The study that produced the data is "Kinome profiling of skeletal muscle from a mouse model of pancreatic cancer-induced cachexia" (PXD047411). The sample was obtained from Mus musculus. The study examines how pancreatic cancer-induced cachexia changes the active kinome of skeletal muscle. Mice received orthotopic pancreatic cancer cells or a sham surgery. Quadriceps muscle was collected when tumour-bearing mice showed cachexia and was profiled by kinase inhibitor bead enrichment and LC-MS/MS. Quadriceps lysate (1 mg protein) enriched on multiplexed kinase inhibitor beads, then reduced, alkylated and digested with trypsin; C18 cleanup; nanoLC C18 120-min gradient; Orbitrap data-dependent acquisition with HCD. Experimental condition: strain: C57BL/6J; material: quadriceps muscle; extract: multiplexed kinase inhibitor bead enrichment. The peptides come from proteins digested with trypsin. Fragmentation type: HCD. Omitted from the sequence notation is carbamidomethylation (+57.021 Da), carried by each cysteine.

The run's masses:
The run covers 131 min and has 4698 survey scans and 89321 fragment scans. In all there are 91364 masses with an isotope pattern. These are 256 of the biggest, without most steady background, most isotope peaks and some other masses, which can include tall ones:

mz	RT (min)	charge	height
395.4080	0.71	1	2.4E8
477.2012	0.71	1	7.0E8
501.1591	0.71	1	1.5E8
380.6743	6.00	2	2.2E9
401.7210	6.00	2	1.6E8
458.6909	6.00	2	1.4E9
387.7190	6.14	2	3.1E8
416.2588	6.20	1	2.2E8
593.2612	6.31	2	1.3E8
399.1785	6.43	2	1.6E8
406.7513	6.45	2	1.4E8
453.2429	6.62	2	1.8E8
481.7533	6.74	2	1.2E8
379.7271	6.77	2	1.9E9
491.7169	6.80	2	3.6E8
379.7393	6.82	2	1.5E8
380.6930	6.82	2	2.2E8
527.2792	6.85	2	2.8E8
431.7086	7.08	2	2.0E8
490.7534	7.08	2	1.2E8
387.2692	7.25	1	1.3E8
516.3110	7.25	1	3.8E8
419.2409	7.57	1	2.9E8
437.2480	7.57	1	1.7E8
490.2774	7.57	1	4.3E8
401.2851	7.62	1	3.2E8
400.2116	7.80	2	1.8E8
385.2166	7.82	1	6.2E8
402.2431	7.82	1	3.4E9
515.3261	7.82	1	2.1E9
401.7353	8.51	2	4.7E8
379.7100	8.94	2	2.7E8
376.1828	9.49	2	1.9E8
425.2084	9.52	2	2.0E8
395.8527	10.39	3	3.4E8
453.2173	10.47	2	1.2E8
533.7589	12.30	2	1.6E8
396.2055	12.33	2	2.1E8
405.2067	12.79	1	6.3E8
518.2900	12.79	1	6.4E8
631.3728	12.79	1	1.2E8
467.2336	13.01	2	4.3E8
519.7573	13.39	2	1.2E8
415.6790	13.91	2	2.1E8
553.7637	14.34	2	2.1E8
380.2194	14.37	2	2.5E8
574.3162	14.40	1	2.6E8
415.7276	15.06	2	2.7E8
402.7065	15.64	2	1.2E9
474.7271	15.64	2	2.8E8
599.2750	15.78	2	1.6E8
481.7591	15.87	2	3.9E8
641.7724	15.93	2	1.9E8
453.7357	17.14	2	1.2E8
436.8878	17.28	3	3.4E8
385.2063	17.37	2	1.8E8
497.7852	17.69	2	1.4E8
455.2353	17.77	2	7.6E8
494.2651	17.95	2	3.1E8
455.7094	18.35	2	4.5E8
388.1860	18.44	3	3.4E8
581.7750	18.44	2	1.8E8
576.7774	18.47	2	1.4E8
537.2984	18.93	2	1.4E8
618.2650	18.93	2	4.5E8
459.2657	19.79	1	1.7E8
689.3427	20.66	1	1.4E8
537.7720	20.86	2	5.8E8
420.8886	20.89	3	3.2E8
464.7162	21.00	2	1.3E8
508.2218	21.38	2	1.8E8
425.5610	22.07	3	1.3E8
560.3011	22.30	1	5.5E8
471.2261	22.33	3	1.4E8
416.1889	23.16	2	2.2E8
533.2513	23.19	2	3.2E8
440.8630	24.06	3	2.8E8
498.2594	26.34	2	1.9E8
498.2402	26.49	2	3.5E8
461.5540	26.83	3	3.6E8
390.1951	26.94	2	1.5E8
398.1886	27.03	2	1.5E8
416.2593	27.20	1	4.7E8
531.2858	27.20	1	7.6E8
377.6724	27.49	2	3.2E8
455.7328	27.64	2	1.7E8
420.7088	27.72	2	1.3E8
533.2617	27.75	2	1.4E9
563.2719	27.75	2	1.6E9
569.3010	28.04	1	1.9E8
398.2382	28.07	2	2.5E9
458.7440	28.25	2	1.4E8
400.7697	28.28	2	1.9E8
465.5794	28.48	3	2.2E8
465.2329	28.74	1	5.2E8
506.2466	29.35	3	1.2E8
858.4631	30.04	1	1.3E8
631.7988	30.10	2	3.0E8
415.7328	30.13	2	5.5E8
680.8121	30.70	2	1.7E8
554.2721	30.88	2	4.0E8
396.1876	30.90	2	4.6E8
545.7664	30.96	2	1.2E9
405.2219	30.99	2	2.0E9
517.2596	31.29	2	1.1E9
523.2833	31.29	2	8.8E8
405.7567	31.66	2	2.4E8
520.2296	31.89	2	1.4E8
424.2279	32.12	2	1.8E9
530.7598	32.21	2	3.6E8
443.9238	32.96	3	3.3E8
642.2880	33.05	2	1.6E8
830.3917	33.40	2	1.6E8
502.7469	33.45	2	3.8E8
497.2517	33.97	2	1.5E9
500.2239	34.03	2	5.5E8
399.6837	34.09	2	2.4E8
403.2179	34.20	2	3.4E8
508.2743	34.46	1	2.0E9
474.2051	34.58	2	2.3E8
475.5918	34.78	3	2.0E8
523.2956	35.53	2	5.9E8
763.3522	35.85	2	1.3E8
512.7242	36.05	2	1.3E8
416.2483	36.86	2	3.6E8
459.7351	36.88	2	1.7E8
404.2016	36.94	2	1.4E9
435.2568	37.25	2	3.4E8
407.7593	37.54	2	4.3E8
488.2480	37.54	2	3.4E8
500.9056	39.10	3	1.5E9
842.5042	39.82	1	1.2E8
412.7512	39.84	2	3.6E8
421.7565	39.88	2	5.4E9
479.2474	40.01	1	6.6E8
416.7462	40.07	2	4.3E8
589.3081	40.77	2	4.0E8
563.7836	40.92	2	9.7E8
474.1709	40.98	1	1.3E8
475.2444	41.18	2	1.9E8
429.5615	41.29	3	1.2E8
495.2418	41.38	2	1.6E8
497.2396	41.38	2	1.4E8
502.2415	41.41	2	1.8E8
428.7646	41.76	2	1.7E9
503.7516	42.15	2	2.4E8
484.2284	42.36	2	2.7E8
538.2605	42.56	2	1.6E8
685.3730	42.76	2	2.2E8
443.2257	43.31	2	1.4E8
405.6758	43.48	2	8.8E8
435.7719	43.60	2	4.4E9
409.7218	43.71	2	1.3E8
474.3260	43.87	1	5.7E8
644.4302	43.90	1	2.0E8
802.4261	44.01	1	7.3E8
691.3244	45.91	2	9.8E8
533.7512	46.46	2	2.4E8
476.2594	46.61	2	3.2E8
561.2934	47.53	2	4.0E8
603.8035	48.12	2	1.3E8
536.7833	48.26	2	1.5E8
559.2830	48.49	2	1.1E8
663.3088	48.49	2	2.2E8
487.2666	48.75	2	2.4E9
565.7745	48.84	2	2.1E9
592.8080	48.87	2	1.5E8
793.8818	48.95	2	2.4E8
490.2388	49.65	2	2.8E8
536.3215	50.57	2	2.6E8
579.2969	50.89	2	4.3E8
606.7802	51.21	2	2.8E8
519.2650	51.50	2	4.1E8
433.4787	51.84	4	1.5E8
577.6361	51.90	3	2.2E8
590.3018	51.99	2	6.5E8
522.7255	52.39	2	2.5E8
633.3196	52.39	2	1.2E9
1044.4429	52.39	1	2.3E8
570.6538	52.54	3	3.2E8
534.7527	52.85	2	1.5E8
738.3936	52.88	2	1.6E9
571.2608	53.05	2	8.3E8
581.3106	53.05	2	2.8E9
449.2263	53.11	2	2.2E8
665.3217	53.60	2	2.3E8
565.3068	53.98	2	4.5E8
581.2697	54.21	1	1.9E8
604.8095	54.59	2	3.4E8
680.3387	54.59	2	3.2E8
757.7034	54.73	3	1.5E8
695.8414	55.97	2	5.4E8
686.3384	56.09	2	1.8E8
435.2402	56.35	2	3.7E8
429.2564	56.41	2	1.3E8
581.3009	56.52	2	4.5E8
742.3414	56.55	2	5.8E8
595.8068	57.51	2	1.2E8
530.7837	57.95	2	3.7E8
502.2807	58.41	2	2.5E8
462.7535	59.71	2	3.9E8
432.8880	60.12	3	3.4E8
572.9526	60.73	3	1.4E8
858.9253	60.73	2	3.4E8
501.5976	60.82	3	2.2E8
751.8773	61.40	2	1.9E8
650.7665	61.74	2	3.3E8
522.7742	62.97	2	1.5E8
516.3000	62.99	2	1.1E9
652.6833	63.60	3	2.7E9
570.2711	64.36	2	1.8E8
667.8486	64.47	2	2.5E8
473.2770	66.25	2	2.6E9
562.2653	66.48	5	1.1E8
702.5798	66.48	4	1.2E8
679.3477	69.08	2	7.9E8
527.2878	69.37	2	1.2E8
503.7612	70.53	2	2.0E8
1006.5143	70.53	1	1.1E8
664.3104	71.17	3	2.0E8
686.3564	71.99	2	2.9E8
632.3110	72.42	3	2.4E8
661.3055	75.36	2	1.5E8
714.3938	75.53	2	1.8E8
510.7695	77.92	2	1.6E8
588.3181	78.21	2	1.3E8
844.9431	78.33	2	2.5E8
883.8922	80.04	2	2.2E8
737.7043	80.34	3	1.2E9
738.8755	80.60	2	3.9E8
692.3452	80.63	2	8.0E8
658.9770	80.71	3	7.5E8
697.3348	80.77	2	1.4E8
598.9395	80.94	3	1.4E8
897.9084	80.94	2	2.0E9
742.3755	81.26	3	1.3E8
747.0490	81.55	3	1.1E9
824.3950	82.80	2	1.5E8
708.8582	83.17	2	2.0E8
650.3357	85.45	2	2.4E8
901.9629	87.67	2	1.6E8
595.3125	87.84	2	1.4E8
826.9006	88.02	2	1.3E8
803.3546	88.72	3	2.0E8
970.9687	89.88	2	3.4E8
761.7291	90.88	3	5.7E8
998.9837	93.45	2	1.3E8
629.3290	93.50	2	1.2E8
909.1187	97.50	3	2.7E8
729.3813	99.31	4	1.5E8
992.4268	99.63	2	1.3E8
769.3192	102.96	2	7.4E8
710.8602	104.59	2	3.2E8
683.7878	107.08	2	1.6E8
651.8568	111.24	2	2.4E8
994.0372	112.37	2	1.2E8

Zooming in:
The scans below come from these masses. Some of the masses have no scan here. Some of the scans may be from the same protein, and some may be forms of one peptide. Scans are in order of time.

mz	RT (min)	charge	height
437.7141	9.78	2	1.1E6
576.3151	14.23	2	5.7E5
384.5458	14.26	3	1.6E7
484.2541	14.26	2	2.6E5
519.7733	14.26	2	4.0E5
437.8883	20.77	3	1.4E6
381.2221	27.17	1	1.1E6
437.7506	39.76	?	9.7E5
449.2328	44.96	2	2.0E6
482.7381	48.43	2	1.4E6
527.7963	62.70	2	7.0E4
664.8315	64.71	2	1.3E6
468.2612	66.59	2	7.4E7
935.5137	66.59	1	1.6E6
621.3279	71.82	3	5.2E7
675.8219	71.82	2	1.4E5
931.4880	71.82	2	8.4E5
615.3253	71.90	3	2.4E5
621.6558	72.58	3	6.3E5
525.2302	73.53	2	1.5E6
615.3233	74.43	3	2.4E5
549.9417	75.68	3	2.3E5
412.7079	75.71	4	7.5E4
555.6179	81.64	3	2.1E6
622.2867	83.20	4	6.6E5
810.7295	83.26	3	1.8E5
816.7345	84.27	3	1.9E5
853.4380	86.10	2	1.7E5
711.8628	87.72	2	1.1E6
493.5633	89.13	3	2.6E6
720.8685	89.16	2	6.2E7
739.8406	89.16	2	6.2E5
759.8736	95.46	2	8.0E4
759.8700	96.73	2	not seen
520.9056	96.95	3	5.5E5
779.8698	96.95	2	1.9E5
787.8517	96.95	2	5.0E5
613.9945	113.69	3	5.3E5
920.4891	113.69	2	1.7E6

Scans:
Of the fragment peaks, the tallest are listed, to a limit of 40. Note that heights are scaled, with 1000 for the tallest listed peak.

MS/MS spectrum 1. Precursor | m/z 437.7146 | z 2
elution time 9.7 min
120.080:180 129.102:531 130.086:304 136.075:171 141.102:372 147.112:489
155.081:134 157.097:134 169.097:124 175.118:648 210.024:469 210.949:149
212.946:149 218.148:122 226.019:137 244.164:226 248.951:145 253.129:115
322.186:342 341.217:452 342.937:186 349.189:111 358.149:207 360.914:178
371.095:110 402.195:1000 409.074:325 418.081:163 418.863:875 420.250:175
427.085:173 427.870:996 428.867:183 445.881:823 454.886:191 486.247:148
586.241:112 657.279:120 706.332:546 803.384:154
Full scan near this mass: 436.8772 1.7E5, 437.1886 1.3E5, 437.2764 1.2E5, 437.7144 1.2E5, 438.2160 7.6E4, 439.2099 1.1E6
Sequences that fit:
1. APGYHMAK - almost certain
Peak assignments: 129.10: y1-H2O, 130.09: y1-NH3, 136.08: imm(Y), 141.10: a2, 147.11: y1, 169.10: b2, 218.15: y2, 349.19: y3, 358.15: int GYH, 402.20: y7^2+, 486.25: y4, 586.24: int PGYHM, 657.28: b6, 706.33: y6, 803.38: y7

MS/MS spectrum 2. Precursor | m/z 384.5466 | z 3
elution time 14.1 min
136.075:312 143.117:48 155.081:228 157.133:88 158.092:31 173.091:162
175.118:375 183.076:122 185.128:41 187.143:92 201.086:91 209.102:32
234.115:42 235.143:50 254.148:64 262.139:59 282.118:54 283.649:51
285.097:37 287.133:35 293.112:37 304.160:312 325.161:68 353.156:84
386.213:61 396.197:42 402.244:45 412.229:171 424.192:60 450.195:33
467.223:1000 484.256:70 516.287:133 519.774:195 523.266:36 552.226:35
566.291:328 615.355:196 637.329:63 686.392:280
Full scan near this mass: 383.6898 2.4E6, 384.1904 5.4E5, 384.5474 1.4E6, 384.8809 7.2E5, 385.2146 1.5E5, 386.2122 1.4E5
Sequences that fit:
1. IAGSHAVNGVAR - almost certain
Peak assignments: 157.13: a2, 158.09: y1-NH3, 175.12: y1, 185.13: b2, 282.12: int GSH, 353.16: int AGSH, 402.24: y4, 412.23: y8^2+, 484.26: y10^2+, 516.29: y5, 519.77: y11^2+, 615.36: y6, 686.39: y7

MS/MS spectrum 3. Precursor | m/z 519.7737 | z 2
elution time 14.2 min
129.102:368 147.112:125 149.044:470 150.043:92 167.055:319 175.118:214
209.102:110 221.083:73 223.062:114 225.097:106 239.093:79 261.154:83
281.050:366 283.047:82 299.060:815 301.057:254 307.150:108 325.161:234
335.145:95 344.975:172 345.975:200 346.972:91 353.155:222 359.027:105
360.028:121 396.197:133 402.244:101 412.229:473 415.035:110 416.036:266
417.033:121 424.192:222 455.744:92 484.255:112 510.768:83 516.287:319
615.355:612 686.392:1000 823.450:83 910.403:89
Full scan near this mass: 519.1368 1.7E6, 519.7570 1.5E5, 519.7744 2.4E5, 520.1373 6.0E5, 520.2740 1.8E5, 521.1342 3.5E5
Compared with scan 2, the neutral mass is about 113.09 Da lighter. The two peak together, so the shorter may have broken off the longer in the ion source. Shared peaks include that scan's y1, y4, y5, y6, y7, y8^2+ and y10^2+.
Sequences that fit:
1. AGSHAVNGVAR - almost certain
Peak assignments: 175.12: y1, 209.10: int HA, 225.10: int SH, 325.16: a4, 335.15: b4-H2O, 353.16: b4, 396.20: a5, 402.24: y4, 412.23: y8^2+, 424.19: b5, 455.74: y9^2+, 484.26: y10^2+, 510.77: parent-H2O^2+, 516.29: y5, 615.36: y6, 686.39: y7, 823.45: y8

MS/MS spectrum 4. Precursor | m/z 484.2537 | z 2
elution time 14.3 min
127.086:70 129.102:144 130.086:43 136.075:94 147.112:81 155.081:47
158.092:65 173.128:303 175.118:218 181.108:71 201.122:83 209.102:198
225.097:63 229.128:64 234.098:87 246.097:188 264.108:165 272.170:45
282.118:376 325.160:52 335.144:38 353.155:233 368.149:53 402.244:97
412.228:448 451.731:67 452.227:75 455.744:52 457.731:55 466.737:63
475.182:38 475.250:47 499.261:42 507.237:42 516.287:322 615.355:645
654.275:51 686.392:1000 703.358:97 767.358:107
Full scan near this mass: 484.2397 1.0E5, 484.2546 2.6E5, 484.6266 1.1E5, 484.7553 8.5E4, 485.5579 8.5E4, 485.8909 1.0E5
Compared with scan 3, the neutral mass is about 71.04 Da lighter. The two peak together, so the shorter may have broken off the longer in the ion source. Shared peaks include that scan's y1, y4, y5, y6, y7, y8^2+ and y9^2+. Moved by the same mass: that scan's b4 to 282.12 (b3 here), b5 to 353.16 (b4 here).
Sequences that fit:
1. GSHAVNGVAR - almost certain
Peak assignments: 158.09: y1-NH3, 175.12: y1, 181.11: int HA-CO, 209.10: int HA, 225.10: int SH, 229.13: y2-NH3, 264.11: b3-H2O, 282.12: b3, 325.16: a4, 335.14: b4-H2O, 353.16: b4, 402.24: y4, 412.23: y8^2+, 452.23: b5, 455.74: y9^2+, 475.25: parent-H2O^2+, 499.26: y5-NH3, 516.29: y5, 615.36: y6, 686.39: y7

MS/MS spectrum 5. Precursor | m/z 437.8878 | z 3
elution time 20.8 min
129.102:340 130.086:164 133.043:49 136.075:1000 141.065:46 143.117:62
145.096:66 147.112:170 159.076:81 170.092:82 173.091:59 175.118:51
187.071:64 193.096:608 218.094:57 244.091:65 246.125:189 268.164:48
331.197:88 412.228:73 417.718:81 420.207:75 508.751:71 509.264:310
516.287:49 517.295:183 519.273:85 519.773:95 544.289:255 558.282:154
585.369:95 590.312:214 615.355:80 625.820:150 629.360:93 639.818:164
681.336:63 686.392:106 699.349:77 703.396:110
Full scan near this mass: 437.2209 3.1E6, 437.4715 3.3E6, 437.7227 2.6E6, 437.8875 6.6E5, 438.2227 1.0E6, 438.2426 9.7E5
Relative to scan 2, this peptide measures about 160.02 Da heavier. Shared peaks include scan 2's y1, y5, y6, y7, y8^2+ and y11^2+.
Sequences that fit:
1. CIAGSHAVNGVAR - highly likely
Peak assignments: 133.04: a1, 175.12: y1, 246.13: a2, 412.23: y8^2+, 516.29: y5, 519.77: y11^2+, 615.36: y6, 686.39: y7

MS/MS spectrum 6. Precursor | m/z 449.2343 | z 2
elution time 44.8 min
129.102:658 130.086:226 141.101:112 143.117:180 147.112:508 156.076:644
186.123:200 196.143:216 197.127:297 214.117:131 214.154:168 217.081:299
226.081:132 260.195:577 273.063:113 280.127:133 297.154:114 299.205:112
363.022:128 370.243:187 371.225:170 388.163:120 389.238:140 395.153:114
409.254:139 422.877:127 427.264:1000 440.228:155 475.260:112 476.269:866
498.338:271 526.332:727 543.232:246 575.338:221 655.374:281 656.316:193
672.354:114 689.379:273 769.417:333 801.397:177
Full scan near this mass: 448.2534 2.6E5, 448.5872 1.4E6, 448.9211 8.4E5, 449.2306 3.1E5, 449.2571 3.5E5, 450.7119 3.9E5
Sequences that fit:
1. QLLNCLH - almost certain
Peak assignments: 156.08: y1, 214.15: a2, 440.23: parent-H2O^2+, 543.23: y4, 656.32: y5, 769.42: y6

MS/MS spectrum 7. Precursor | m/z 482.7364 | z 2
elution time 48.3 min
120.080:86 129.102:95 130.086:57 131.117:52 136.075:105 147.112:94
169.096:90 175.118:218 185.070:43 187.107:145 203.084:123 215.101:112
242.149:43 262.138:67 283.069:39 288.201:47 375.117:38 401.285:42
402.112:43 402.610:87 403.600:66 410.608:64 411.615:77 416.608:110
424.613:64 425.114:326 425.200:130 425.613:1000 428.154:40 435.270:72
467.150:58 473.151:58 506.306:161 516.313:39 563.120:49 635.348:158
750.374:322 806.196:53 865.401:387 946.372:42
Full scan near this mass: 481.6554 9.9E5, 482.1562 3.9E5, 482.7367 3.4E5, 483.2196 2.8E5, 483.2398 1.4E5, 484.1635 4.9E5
Sequences that fit:
1. VDDEAFIR - almost certain
Peak assignments: 120.08: imm(F), 175.12: y1, 187.11: a2, 215.10: b2, 288.20: y2, 435.27: y3, 506.31: y4, 635.35: y5, 750.37: y6, 865.40: y7

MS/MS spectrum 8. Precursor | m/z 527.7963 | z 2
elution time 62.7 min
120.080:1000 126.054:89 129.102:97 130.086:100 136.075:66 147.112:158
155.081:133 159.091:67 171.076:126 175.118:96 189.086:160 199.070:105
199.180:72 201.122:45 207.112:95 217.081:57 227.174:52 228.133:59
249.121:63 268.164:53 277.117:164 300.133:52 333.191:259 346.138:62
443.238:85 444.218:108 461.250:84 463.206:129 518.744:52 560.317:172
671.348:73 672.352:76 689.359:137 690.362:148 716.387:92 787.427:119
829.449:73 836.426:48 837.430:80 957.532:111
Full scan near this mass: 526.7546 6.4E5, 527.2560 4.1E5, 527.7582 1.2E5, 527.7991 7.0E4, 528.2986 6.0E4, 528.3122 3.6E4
Sequences that fit:
1. PGLAEVIAER - highly likely
Peak assignments: 155.08: b2, 175.12: y1, 268.16: b3, 716.39: y6, 787.43: y7, 957.53: y9

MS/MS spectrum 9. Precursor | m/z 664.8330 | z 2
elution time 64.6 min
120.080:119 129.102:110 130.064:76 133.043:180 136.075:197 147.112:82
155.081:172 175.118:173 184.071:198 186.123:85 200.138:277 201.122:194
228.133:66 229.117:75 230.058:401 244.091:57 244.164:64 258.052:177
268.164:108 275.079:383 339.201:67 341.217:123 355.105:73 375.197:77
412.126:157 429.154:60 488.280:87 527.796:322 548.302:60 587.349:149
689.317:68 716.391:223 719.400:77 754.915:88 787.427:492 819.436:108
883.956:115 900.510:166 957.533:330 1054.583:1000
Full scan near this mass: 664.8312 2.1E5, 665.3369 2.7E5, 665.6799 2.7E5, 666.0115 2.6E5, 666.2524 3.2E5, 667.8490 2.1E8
Relative to scan 8, the neutral mass is about 274.07 Da heavier. Shared peaks include that scan's y1, y6, y7 and y9. Shifted by that mass: that scan's b2 to 429.15 (b4 here).
Sequences that fit:
1. CNPGLAEVIAER - almost certain
Peak assignments: 133.04: a1, 155.08: int PG, 175.12: y1, 201.12: int EV-CO, 229.12: int EV, 258.05: b2-NH3, 268.16: int PGL, 275.08: b2, 339.20: int PGLA, 355.11: b3-NH3, 375.20: y3, 412.13: b4-NH3, 429.15: b4, 488.28: y4, 527.80: y10^2+, 587.35: y5, 716.39: y6, 787.43: y7, 900.51: y8, 957.53: y9, 1054.58: y10

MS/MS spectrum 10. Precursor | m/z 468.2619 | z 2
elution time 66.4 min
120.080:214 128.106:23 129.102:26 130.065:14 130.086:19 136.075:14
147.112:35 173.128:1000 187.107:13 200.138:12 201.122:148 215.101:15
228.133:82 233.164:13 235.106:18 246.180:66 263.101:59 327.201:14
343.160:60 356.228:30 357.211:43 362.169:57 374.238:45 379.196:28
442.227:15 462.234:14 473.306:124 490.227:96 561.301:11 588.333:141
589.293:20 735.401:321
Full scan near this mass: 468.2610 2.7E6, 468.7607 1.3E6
Sequences that fit:
1. SLFDVQVK - almost certain
Peak assignments: 120.08: imm(F), 129.10: y1-H2O, 130.09: y1-NH3, 147.11: y1, 173.13: a2, 187.11: int DV-CO, 200.14: int VQ-CO, 201.12: b2, 215.10: int DV, 228.13: int VQ, 235.11: int FD-CO, 246.18: y2, 263.10: int FD, 327.20: int VQV, 343.16: int DVQ, 356.23: y3-H2O, 357.21: y3-NH3, 362.17: int FDV, 374.24: y3, 442.23: int DVQV, 473.31: y4, 490.23: int FDVQ, 588.33: y5, 735.40: y6

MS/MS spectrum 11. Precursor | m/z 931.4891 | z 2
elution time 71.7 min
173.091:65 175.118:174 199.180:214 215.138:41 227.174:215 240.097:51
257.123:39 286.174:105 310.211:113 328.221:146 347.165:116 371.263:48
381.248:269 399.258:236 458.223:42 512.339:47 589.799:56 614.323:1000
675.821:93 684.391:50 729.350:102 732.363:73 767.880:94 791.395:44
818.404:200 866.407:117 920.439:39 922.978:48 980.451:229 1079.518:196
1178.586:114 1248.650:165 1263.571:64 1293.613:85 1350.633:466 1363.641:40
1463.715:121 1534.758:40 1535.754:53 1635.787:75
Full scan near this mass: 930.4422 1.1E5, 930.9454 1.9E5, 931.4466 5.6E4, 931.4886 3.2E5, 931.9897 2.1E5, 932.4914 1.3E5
Sequences that fit:
1. LITAIGDVVNHDPAVGDR - almost certain
Peak assignments: 173.09: int TA, 175.12: y1, 199.18: a2, 215.14: int IT, 227.17: b2, 286.17: int ITA, 310.21: b3-H2O, 328.22: b3, 347.17: y3, 371.26: a4, 381.25: b4-H2O, 399.26: b4, 512.34: b5, 589.80: y11^2+, 614.32: y6, 675.82: y13^2+, 684.39: b7, 729.35: y7, 732.36: y14^2+, 767.88: y15^2+, 818.40: y16^2+, 866.41: y8, 922.98: parent-NH3^2+, 980.45: y9, 1079.52: y10, 1178.59: y11, 1248.65: b12, 1293.61: y12, 1350.63: y13, 1463.72: y14, 1534.76: y15, 1535.75: y15 M+1, 1635.79: y16

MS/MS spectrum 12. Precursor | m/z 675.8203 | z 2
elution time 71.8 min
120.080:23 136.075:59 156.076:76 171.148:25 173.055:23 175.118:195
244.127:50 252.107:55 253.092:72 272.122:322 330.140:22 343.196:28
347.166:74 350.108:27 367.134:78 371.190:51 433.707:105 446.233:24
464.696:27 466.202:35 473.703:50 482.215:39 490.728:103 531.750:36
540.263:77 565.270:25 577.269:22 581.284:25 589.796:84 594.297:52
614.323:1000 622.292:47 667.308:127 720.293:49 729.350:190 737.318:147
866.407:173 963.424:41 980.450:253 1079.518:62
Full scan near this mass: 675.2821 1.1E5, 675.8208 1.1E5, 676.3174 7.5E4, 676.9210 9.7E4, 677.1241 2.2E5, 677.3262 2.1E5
Relative to scan 11, this peptide measures about 511.34 Da lighter. The two peak together, so the shorter may have broken off the longer in the ion source. Shared peaks include that scan's y1, y3, y6, y7, y8, y9, y10 and y11^2+. Shifted by that mass: that scan's b7 to 173.06 (b2 here), b12 to 737.32 (b7 here).
Sequences that fit:
1. GDVVNHDPAVGDR - almost certain
Peak assignments: 173.06: b2, 175.12: y1, 244.13: a3, 252.11: int NH, 253.09: int HD, 272.12: b3, 330.14: y3-NH3, 343.20: a4, 347.17: y3, 367.13: int NHD, 371.19: b4, 433.71: y8^2+, 446.23: y4, 466.20: int VNHD, 482.22: y9-NH3^2+, 490.73: y9^2+, 531.75: y10-NH3^2+, 540.26: y10^2+, 581.28: y11-NH3^2+, 589.80: y11^2+, 594.30: a6, 614.32: y6, 622.29: b6, 667.31: parent-NH3^2+, 720.29: b7-NH3, 729.35: y7, 737.32: b7, 866.41: y8, 963.42: y9-NH3, 980.45: y9, 1079.52: y10

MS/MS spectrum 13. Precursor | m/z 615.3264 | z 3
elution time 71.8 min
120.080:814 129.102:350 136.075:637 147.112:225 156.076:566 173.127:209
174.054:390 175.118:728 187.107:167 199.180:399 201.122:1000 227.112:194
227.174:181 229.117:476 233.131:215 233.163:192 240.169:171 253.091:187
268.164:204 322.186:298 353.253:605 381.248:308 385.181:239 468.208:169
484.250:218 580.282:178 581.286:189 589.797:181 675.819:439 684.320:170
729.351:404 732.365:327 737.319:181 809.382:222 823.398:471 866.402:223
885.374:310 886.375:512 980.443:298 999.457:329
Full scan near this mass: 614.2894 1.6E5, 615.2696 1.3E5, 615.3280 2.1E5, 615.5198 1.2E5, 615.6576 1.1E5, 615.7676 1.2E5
Sequences that fit:
1. LIT[-18.0106]AIGDVVNHDPAVGDR - about even
Peak assignments: 175.12: y1, 199.18: a2, 227.17: b2, 268.16: int IT[-18.0106]A, 353.25: a4, 381.25: b4, 581.29: y11-NH3^2+, 589.80: y11^2+, 675.82: y13^2+, 729.35: y7, 732.37: y14^2+, 866.40: y8, 980.44: y9

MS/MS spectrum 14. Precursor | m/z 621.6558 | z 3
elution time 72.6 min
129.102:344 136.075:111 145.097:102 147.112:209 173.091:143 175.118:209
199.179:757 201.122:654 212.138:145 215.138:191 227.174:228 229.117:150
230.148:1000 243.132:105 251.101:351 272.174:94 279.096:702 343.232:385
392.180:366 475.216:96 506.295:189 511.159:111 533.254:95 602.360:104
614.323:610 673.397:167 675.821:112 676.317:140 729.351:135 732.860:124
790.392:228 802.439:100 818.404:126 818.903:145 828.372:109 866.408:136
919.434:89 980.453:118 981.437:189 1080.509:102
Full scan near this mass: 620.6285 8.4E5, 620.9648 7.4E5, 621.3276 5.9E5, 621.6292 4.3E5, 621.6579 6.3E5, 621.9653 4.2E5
Compared with scan 11, the neutral mass is about 0.98 Da heavier. Recurring here: scan 11's b2, y1, y6, y7 and y8. Shifted by that mass, divided by the ion's charge: that scan's y9 to 981.44, y10 to 1080.51, y13^2+ to 676.32, y14^2+ to 732.86, y16^2+ to 818.90.
Sequences that fit:
1. LITAIGDVVN[+0.9840]HDPAVGDR - almost certain
Peak assignments: 175.12: y1, 199.18: a2, 227.17: b2, 614.32: y6, 676.32: y13^2+, 729.35: y7, 732.86: y14^2+, 818.90: y16^2+, 866.41: y8, 981.44: y9, 1080.51: y10

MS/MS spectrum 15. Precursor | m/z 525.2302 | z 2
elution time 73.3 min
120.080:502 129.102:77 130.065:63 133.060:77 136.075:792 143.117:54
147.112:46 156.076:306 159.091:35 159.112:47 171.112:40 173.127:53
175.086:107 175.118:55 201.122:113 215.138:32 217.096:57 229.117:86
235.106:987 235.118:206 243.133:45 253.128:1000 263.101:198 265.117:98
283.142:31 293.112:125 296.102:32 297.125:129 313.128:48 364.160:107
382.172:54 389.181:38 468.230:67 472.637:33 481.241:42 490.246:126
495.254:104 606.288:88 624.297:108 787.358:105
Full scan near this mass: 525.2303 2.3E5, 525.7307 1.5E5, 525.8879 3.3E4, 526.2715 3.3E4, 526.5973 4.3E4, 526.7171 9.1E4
Sequences that fit:
1. DFYELEPH - almost certain
Peak assignments: 120.08: imm(F), 136.08: imm(Y), 156.08: y1, 215.14: int EL-CO, 235.11: a2, 235.12: y2-H2O, 243.13: int EL, 253.13: y2, 263.10: b2, 265.12: int YE-CO, 293.11: int YE, 364.16: y3-H2O, 382.17: y3, 495.25: y4, 606.29: y5-H2O, 624.30: y5, 787.36: y6

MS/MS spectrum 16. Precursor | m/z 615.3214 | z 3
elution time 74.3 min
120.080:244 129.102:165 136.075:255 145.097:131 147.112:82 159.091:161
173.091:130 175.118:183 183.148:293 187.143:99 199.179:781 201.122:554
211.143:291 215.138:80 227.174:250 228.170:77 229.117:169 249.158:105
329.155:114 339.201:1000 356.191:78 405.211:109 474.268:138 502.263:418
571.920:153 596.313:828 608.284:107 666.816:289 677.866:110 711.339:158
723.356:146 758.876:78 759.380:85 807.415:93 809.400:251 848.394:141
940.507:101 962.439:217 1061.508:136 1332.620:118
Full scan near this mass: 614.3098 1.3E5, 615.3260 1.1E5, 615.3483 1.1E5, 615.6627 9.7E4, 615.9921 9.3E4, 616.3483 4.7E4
Compared with scan 11, this peptide measures about 18.02 Da lighter. Recurring here: that scan's b2 and y1. Shifted by that mass: scan 11's y6 to 596.31, y7 to 711.34, y8 to 848.39, y9 to 962.44, y10 to 1061.51.
Sequences that fit:
1. LITAIGDVVNHDPAVGD[-18.0106]R - highly likely
Peak assignments: 145.10: int TA-CO, 173.09: int TA, 175.12: y1, 187.14: int IT-CO, 199.18: a2, 215.14: int IT, 227.17: b2, 329.16: y3, 596.31: y6, 666.82: y13^2+, 711.34: y7, 723.36: y14^2+, 758.88: y15^2+, 759.38: y15^2+ M+1, 809.40: y16^2+, 848.39: y8, 962.44: y9, 1061.51: y10, 1332.62: y13

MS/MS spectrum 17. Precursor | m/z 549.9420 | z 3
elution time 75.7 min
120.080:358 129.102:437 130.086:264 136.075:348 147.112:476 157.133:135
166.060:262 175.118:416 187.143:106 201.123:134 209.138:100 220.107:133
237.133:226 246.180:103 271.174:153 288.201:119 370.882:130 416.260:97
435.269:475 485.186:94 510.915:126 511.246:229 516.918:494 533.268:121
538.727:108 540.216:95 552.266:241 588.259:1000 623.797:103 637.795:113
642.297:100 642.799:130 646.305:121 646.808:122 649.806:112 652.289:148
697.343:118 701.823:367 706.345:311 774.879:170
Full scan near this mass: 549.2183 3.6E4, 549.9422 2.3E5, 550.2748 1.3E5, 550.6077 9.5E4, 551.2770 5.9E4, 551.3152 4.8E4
Sequences that fit:
1. VHINPNSLFDVQVK with a calcium ion in place of two protons (+37.947 Da) (unlocalised) - highly likely
Peak assignments: 120.08: imm(F), 129.10: y1-H2O, 130.09: y1-NH3, 147.11: y1, 201.12: int SL, 209.14: a2, 237.13: b2, 246.18: y2, 516.92: y13^3+, 588.26: b10^2+, 637.80: b11^2+, 649.81: y11^2+, 697.34: y12-H2O^2+, 701.82: b12^2+, 706.35: y12^2+, 774.88: y13^2+

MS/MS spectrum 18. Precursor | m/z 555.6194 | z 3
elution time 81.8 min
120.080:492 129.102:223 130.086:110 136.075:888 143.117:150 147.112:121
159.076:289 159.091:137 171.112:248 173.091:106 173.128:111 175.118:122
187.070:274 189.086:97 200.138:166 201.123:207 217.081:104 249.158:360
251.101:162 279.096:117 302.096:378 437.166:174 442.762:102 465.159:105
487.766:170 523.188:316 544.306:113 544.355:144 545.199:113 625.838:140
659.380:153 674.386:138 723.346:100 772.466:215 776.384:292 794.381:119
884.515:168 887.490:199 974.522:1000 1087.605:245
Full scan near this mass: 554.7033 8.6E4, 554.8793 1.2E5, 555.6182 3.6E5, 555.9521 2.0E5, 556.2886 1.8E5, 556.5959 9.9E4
Sequences that fit:
1. IGEDYISDLDQLRK - almost certain
Peak assignments: 129.10: y1-H2O, 130.09: y1-NH3, 136.08: imm(Y), 143.12: a2, 147.11: y1, 159.08: int GE-CO, 171.11: b2, 173.13: int IS-CO, 187.07: int GE, 200.14: y3-NH3^2+, 201.12: int IS, 251.10: int DY-CO, 279.10: int DY, 302.10: int GED, 465.16: int GEDY, 487.77: y8^2+, 544.31: y9^2+, 544.36: y4, 625.84: y10^2+, 659.38: y5, 772.47: y6, 776.38: y13^2+, 887.49: y7, 974.52: y8, 1087.61: y9

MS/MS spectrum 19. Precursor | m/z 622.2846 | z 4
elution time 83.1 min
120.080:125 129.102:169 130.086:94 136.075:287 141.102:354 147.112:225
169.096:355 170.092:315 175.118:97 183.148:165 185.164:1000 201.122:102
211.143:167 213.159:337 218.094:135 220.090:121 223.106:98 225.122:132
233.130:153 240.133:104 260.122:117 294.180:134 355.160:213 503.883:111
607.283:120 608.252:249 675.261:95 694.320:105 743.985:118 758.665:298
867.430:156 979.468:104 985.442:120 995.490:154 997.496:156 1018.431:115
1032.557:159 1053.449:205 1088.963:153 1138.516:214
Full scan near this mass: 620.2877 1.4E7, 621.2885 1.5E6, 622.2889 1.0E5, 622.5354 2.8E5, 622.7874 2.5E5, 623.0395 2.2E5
Sequences that fit:
1. VIPAADLSEQISTAGTEASGTGNMK with a calcium ion in place of two protons (+37.947 Da); the site is not settled - about even
Peak assignments: 129.10: y1-H2O, 130.09: y1-NH3, 147.11: y1, 185.16: a2, 213.16: b2, 240.13: int PAA, 260.12: int STA, 355.16: int PAAD, 607.28: y6, 675.26: y14^2+, 694.32: y7, 1053.45: y21^2+, 1088.96: y22^2+

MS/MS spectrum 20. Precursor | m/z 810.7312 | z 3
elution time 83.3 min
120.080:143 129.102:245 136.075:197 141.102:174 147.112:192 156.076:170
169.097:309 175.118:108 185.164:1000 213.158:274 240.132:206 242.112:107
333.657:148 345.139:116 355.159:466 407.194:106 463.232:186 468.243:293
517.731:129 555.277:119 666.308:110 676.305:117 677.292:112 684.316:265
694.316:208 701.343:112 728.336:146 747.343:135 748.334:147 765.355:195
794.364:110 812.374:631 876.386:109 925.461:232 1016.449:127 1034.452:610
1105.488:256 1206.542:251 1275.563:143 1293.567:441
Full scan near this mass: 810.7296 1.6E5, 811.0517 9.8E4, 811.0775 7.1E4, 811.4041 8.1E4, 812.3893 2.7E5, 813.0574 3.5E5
Sequences that fit:
1. VIPAADLSEQISTAGTE[-18.0106]ASGTGNMK - less likely
2. VIPAADLSEQISTAGT[-18.0106]EASGTGNMK - less likely
Peak assignments under the best match: 129.10: y1-H2O, 141.10: int PA-CO, 147.11: y1, 169.10: int PA, 185.16: a2, 213.16: b2, 240.13: int PAA, 345.14: int SEQ, 355.16: int PAAD, 468.24: int PAADL, 517.73: y11^2+, 555.28: int PAADLS, 676.31: y7-H2O, 677.29: y7-NH3, 694.32: y7, 747.34: y8-H2O, 748.33: y8-NH3, 765.36: y8, 876.39: y9, 1016.45: y11-H2O, 1034.45: y11, 1105.49: y12, 1206.54: y13, 1275.56: y14-H2O, 1293.57: y14

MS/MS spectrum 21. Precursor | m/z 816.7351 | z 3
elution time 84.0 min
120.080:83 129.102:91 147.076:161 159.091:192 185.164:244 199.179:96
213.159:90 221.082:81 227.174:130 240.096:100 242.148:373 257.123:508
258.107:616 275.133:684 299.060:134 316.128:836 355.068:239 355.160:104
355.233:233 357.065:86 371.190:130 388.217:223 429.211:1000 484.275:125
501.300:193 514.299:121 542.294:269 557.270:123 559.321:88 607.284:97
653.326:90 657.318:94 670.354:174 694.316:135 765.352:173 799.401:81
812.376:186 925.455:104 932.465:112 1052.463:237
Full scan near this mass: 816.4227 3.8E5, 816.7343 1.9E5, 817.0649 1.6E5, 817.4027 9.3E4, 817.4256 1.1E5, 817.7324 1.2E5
Sequences that fit:
1. VIPAADLSEQISTAGTEASGTGNMK - about even
Peak assignments: 129.10: y1-H2O, 185.16: a2, 213.16: b2, 607.28: y6, 694.32: y7, 765.35: y8, 1052.46: y11

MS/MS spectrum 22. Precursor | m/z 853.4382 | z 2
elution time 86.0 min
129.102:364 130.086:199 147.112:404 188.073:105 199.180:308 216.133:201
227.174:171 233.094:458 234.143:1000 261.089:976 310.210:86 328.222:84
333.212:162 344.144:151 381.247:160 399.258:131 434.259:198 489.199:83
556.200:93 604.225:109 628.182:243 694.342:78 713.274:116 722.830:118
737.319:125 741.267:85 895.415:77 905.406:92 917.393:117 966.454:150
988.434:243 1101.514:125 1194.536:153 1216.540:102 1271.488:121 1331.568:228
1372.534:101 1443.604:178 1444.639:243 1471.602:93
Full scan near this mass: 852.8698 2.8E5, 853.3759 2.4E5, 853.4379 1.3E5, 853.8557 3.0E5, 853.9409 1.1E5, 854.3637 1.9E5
Relative to scan 11, the neutral mass is about 156.10 Da lighter. The peaks in common include scan 11's b2, b3 and b4. Shifted by that mass: scan 11's y13 to 1194.54 (y12 here).
Sequences that fit:
1. LITAIGDVVNHDPAVGD - more likely than not
Peak assignments: 199.18: a2, 227.17: b2, 310.21: b3-H2O, 328.22: b3, 381.25: b4-H2O, 399.26: b4, 905.41: y9-H2O, 1194.54: y12

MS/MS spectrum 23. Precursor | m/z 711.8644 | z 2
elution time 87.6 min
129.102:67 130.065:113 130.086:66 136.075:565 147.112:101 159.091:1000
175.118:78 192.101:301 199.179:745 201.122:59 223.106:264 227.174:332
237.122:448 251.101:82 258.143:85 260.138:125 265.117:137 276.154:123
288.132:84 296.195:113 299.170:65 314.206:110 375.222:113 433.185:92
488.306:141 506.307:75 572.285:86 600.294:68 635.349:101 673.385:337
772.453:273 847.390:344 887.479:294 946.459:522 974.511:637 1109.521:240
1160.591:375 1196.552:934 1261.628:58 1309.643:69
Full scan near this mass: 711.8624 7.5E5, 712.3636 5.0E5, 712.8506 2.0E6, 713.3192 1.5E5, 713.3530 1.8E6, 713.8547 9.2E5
Sequences that fit:
1. LLSYVD[-18.0106]DEAFIR - about even
2. LLSYVDD[-18.0106]EAFIR - about even
Peak assignments under the best match: 136.08: imm(Y), 175.12: y1, 199.18: a2, 201.12: int LS, 223.11: int SY-CO, 227.17: b2, 251.10: int SY, 296.20: b3-H2O, 314.21: b3, 506.31: y4, 635.35: y5, 847.39: y7, 946.46: y8, 1109.52: y9, 1196.55: y10, 1309.64: y11

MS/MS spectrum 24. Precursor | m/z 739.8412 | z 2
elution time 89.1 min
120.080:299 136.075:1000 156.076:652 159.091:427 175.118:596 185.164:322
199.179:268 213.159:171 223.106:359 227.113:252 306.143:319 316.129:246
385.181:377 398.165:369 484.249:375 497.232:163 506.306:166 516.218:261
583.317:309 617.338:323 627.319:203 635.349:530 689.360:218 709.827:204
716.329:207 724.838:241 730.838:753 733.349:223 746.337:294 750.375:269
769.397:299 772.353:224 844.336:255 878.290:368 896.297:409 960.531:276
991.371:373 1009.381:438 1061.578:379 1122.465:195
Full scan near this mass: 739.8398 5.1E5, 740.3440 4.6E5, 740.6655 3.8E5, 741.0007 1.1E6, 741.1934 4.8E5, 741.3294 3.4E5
Sequences that fit:
1. LLSYVDDEAFIR with a calcium ion in place of two protons (+37.947 Da); the site is not settled - about even
Peak assignments: 120.08: imm(F), 136.08: imm(Y), 175.12: y1, 199.18: a2, 506.31: y4, 617.34: y5-H2O, 635.35: y5, 730.84: parent-H2O^2+, 733.35: y6-NH3, 750.38: y6, 844.34: b7

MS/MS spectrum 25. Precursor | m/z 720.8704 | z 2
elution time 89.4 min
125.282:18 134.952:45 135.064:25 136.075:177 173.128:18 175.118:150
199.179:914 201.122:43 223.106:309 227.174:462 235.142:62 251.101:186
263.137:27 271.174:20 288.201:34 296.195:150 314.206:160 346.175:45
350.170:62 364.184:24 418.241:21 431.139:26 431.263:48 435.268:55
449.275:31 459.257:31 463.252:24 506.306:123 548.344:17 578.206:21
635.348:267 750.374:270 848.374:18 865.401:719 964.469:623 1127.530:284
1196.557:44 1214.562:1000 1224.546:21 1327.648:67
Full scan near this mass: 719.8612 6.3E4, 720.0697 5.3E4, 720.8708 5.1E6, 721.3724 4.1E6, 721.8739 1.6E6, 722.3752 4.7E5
Relative to scan 7, this peptide measures about 476.27 Da heavier. Shared peaks include scan 7's y1, y2, y3, y4, y5, y6 and y7.
Sequences that fit:
1. LLSYVDDEAFIR - almost certain
Peak assignments: 136.08: imm(Y), 173.13: int LS-CO, 175.12: y1, 199.18: a2, 201.12: int LS, 223.11: int SY-CO, 227.17: b2, 235.14: int YV-CO, 251.10: int SY, 263.14: int YV, 271.17: y2-NH3, 288.20: y2, 296.20: b3-H2O, 314.21: b3, 346.18: int LSY-H2O, 350.17: int SYV, 364.18: int LSY, 418.24: y3-NH3, 431.14: int DDEA, 435.27: y3, 459.26: b4-H2O, 463.25: int LSYV, 506.31: y4, 635.35: y5, 750.37: y6, 848.37: y7-NH3, 865.40: y7, 964.47: y8, 1127.53: y9, 1196.56: y10-H2O, 1214.56: y10, 1327.65: y11

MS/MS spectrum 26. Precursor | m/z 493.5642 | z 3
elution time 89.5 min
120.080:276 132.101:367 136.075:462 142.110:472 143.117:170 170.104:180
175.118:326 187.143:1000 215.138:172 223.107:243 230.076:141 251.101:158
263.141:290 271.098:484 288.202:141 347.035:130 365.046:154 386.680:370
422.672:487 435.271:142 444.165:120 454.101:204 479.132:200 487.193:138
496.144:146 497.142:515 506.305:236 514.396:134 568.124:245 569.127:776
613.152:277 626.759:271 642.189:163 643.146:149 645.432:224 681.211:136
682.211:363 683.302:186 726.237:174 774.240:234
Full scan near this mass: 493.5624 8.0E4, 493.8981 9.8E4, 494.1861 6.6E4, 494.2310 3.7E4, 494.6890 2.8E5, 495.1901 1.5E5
Compared with scan 25, this peptide measures about 37.94 Da heavier. Shared peaks include scan 25's y1, y2, y3 and y4.
Sequences that fit:
1. LLSYVDDEAFIR with a calcium ion in place of two protons (+37.947 Da); the site is not settled - more likely than not
Peak assignments: 120.08: imm(F), 136.08: imm(Y), 175.12: y1, 288.20: y2, 435.27: y3, 506.31: y4, 626.76: y10^2+, 683.30: y11^2+

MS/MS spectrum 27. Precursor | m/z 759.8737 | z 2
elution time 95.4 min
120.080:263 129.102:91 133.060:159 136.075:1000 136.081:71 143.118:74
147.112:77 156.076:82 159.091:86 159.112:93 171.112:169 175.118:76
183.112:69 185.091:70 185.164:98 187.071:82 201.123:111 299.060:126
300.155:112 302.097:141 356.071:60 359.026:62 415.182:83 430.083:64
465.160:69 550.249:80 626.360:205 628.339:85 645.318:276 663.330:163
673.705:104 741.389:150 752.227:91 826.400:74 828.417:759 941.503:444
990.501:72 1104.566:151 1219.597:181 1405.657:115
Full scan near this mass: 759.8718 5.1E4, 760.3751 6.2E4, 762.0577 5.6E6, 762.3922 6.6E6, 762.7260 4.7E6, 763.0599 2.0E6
Compared with scan 18, this peptide measures about 146.10 Da lighter. Recurring here: scan 18's b2. Moved by the same mass: scan 18's y6 to 626.36 (y5 here), y7 to 741.39 (y6 here), y8 to 828.42 (y7 here), y9 to 941.50 (y8 here).
Sequences that fit:
1. IGEDYISDLD[-18.0106]QLR - highly likely
Peak assignments: 136.08: imm(Y), 143.12: a2, 171.11: b2, 175.12: y1, 183.11: int IS-H2O, 187.07: int GE, 201.12: int IS, 300.16: b3, 302.10: int GED, 415.18: b4, 465.16: int GEDY, 626.36: y5, 741.39: y6, 828.42: y7, 941.50: y8, 1104.57: y9, 1219.60: y10, 1405.66: y12

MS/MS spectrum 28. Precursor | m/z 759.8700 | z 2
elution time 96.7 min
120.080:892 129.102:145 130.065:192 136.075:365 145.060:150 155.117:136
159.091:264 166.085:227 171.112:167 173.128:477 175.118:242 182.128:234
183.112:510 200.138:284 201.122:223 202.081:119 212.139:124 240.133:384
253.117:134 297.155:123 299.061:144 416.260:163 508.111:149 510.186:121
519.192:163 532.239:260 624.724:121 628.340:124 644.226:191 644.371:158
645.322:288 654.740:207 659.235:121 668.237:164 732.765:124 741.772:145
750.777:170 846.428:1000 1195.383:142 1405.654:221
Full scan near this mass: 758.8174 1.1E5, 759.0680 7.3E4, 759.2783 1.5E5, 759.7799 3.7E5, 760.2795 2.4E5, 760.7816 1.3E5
Same precursor as scan 27. A modification may sit on another residue here, which would move the fragments between the two sites. Recurring here: that scan's b2, y1 and y12.
Sequences that fit:
1. IGED[-18.0106]YISDLDQLR - more likely than not
2. IGE[-18.0106]DYISDLDQLR - less likely
Peak assignments under the best match: 136.08: imm(Y), 171.11: b2, 175.12: y1, 416.26: y3, 644.37: y5, 846.43: y7, 1405.65: y12

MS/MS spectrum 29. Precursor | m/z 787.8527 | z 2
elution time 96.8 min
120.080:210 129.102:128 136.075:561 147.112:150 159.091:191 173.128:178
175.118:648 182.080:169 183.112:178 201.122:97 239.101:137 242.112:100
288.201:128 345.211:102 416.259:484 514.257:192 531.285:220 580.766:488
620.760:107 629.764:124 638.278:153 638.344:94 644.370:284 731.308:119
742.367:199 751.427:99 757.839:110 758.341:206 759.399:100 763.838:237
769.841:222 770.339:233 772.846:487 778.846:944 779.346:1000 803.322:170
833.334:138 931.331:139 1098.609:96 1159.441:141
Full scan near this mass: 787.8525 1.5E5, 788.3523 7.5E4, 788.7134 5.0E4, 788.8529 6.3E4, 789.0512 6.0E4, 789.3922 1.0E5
Sequences that fit: no peptide assigned

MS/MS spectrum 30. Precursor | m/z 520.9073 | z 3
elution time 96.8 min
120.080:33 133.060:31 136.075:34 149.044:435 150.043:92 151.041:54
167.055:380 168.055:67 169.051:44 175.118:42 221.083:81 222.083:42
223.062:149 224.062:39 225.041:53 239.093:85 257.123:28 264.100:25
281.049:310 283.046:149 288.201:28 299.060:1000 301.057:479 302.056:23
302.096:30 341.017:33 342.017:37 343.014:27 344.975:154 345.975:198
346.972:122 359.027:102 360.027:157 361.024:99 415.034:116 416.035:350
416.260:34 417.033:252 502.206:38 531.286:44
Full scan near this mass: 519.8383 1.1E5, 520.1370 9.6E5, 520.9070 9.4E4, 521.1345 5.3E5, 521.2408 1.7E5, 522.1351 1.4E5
Sequences that fit:
1. IGEDYISDLDQLR and an aluminium ion in place of three protons (+23.958 Da), position not fixed by the fragments - less likely
Peak assignments: 136.08: imm(Y), 175.12: y1, 288.20: y2, 416.26: y3, 531.29: y4

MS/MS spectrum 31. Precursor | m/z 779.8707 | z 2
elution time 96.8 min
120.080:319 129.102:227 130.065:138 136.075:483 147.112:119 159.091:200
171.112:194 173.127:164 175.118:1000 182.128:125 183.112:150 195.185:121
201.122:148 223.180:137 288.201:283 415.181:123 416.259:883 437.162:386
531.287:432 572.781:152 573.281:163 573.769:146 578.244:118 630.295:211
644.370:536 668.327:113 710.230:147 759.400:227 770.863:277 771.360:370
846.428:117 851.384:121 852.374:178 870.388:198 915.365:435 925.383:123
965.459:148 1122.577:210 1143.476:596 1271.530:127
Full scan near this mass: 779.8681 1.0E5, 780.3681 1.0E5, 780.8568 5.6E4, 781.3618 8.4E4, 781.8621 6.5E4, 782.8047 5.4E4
Sequences that fit:
1. IGEDYISDLDQLR plus a sodium ion in place of a proton (+21.982 Da), site not determined - highly likely
Peak assignments: 136.08: imm(Y), 171.11: b2, 173.13: int IS-CO, 175.12: y1, 183.11: int IS-H2O, 201.12: int IS, 288.20: y2, 416.26: y3, 437.16: b4, 531.29: y4, 630.30: y10^2+, 644.37: y5, 759.40: y6, 770.86: parent-H2O^2+, 771.36: parent-NH3^2+, 846.43: y7, 915.37: b8, 1122.58: y9, 1143.48: b10, 1271.53: b11

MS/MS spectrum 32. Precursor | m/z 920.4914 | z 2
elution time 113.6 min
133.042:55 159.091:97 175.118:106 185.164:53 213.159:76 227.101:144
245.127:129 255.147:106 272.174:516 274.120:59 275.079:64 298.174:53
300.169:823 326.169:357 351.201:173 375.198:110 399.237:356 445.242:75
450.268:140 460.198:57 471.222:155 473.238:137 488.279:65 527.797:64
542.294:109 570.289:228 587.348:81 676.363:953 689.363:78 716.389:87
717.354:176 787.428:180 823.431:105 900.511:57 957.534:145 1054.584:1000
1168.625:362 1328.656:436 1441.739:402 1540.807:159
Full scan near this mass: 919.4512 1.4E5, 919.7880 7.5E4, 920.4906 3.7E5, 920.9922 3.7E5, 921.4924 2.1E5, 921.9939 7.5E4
Against scan 9, the neutral mass is about 511.32 Da heavier. Recurring here: that scan's y4, y5, y6, y7, y8, y9, y10 and y10^2+.
Sequences that fit:
1. WLVLCNPGLAEVIAER - almost certain
Peak assignments: 133.04: imm(C(cam)), 159.09: imm(W), 175.12: y1, 185.16: int LV-CO, 213.16: int LV, 272.17: a2, 274.12: int LC, 275.08: int CN, 300.17: b2, 375.20: y3, 399.24: b3, 488.28: y4, 527.80: y10^2+, 587.35: y5, 716.39: y6, 787.43: y7, 900.51: y8, 957.53: y9, 1054.58: y10, 1168.63: y11, 1328.66: y12, 1441.74: y13, 1540.81: y14

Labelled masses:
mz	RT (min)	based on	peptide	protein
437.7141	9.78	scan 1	APGYHMAK	Pygm (or a close relative)
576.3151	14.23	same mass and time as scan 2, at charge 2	IAGSHAVNGVAR	Pygm
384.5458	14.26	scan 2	IAGSHAVNGVAR	Pygm
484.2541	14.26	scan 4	GSHAVNGVAR	Pygm (or a close relative)
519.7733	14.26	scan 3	AGSHAVNGVAR	Pygm
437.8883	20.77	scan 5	CIAGSHAVNGVAR	Pygm
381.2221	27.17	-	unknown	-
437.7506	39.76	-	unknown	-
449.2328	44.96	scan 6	QLLNCLH	Pygm (or a close relative)
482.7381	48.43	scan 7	VDDEAFIR	Pygm (or a close relative)
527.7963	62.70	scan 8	PGLAEVIAER	Pygm
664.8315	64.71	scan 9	CNPGLAEVIAER	Pygm
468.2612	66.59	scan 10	SLFDVQVK	Pygm
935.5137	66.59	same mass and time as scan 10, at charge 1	SLFDVQVK	Pygm
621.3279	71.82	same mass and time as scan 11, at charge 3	LITAIGDVVNHDPAVGDR	Pygm
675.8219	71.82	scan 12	GDVVNHDPAVGDR	Pygm
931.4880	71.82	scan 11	LITAIGDVVNHDPAVGDR	Pygm
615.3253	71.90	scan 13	LIT[-18.0106]AIGDVVNHDPAVGDR (only a guess)	Pygm, if the peptide is right
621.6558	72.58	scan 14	LITAIGDVVN[+0.9840]HDPAVGDR	Pygm
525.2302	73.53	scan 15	DFYELEPH	Pygm
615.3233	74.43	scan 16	LITAIGDVVNHDPAVGD[-18.0106]R	Pygm
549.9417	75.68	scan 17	VHINPNSLFDVQVK with a calcium ion in place of two protons (+37.947 Da); the site is not settled	Pygm
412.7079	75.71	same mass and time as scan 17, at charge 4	VHINPNSLFDVQVK with a calcium ion in place of two protons (+37.947 Da) (unlocalised)	Pygm
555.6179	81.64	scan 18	IGEDYISDLDQLRK	Pygm
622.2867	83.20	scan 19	VIPAADLSEQISTAGTEASGTGNMK with a calcium ion in place of two protons (+37.947 Da); the site is not settled (only a guess)	Pygm, if the peptide is right
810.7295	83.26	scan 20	VIPAADLSEQISTAGTE[-18.0106]ASGTGNMK (only a guess)	Pygm, if the peptide is right
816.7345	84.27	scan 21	VIPAADLSEQISTAGTEASGTGNMK (uncertain)	Pygm, if the peptide is right
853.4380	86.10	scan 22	LITAIGDVVNHDPAVGD (uncertain)	Pygm, if the peptide is right
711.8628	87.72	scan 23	LLSYVD[-18.0106]DEAFIR (site uncertain)	Pygm
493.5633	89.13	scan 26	LLSYVDDEAFIR plus a calcium ion in place of two protons (+37.947 Da), site not determined (uncertain)	Pygm, if the peptide is right
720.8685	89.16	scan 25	LLSYVDDEAFIR	Pygm
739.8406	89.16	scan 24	LLSYVDDEAFIR and a calcium ion in place of two protons (+37.947 Da), position not fixed by the fragments (only a guess)	Pygm, if the peptide is right
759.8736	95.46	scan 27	IGEDYISDLD[-18.0106]QLR	Pygm
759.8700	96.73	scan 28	IGED[-18.0106]YISDLDQLR (site uncertain)	Pygm
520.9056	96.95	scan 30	IGEDYISDLDQLR, carrying an aluminium ion in place of three protons (+23.958 Da) at an undetermined site (only a guess)	Pygm, if the peptide is right
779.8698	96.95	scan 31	IGEDYISDLDQLR and a sodium ion in place of a proton (+21.982 Da), position not fixed by the fragments	Pygm
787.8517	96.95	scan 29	unknown	-
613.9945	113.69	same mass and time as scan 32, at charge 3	WLVLCNPGLAEVIAER	Pygm
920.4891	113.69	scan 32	WLVLCNPGLAEVIAER	Pygm

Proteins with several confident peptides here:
- Scans 1, 2, 3, 4, 5, 6, 7, 8, 9, 10, 11, 12, 14, 15, 16, 17, 18, 23, 25, 27, 28, 31 and 32: 18 peptides of Glycogen phosphorylase, muscle form (Pygm, Q9WUB3). These scans cover residues 446-458, 471-478, 492-533, 556-569, 577-583, 611-618 and 623-640 of its 842 residues. 4 of the peptides could also come from a close relative. Scans 13, 19, 20, 21, 22, 24, 26 and 30 may belong here too.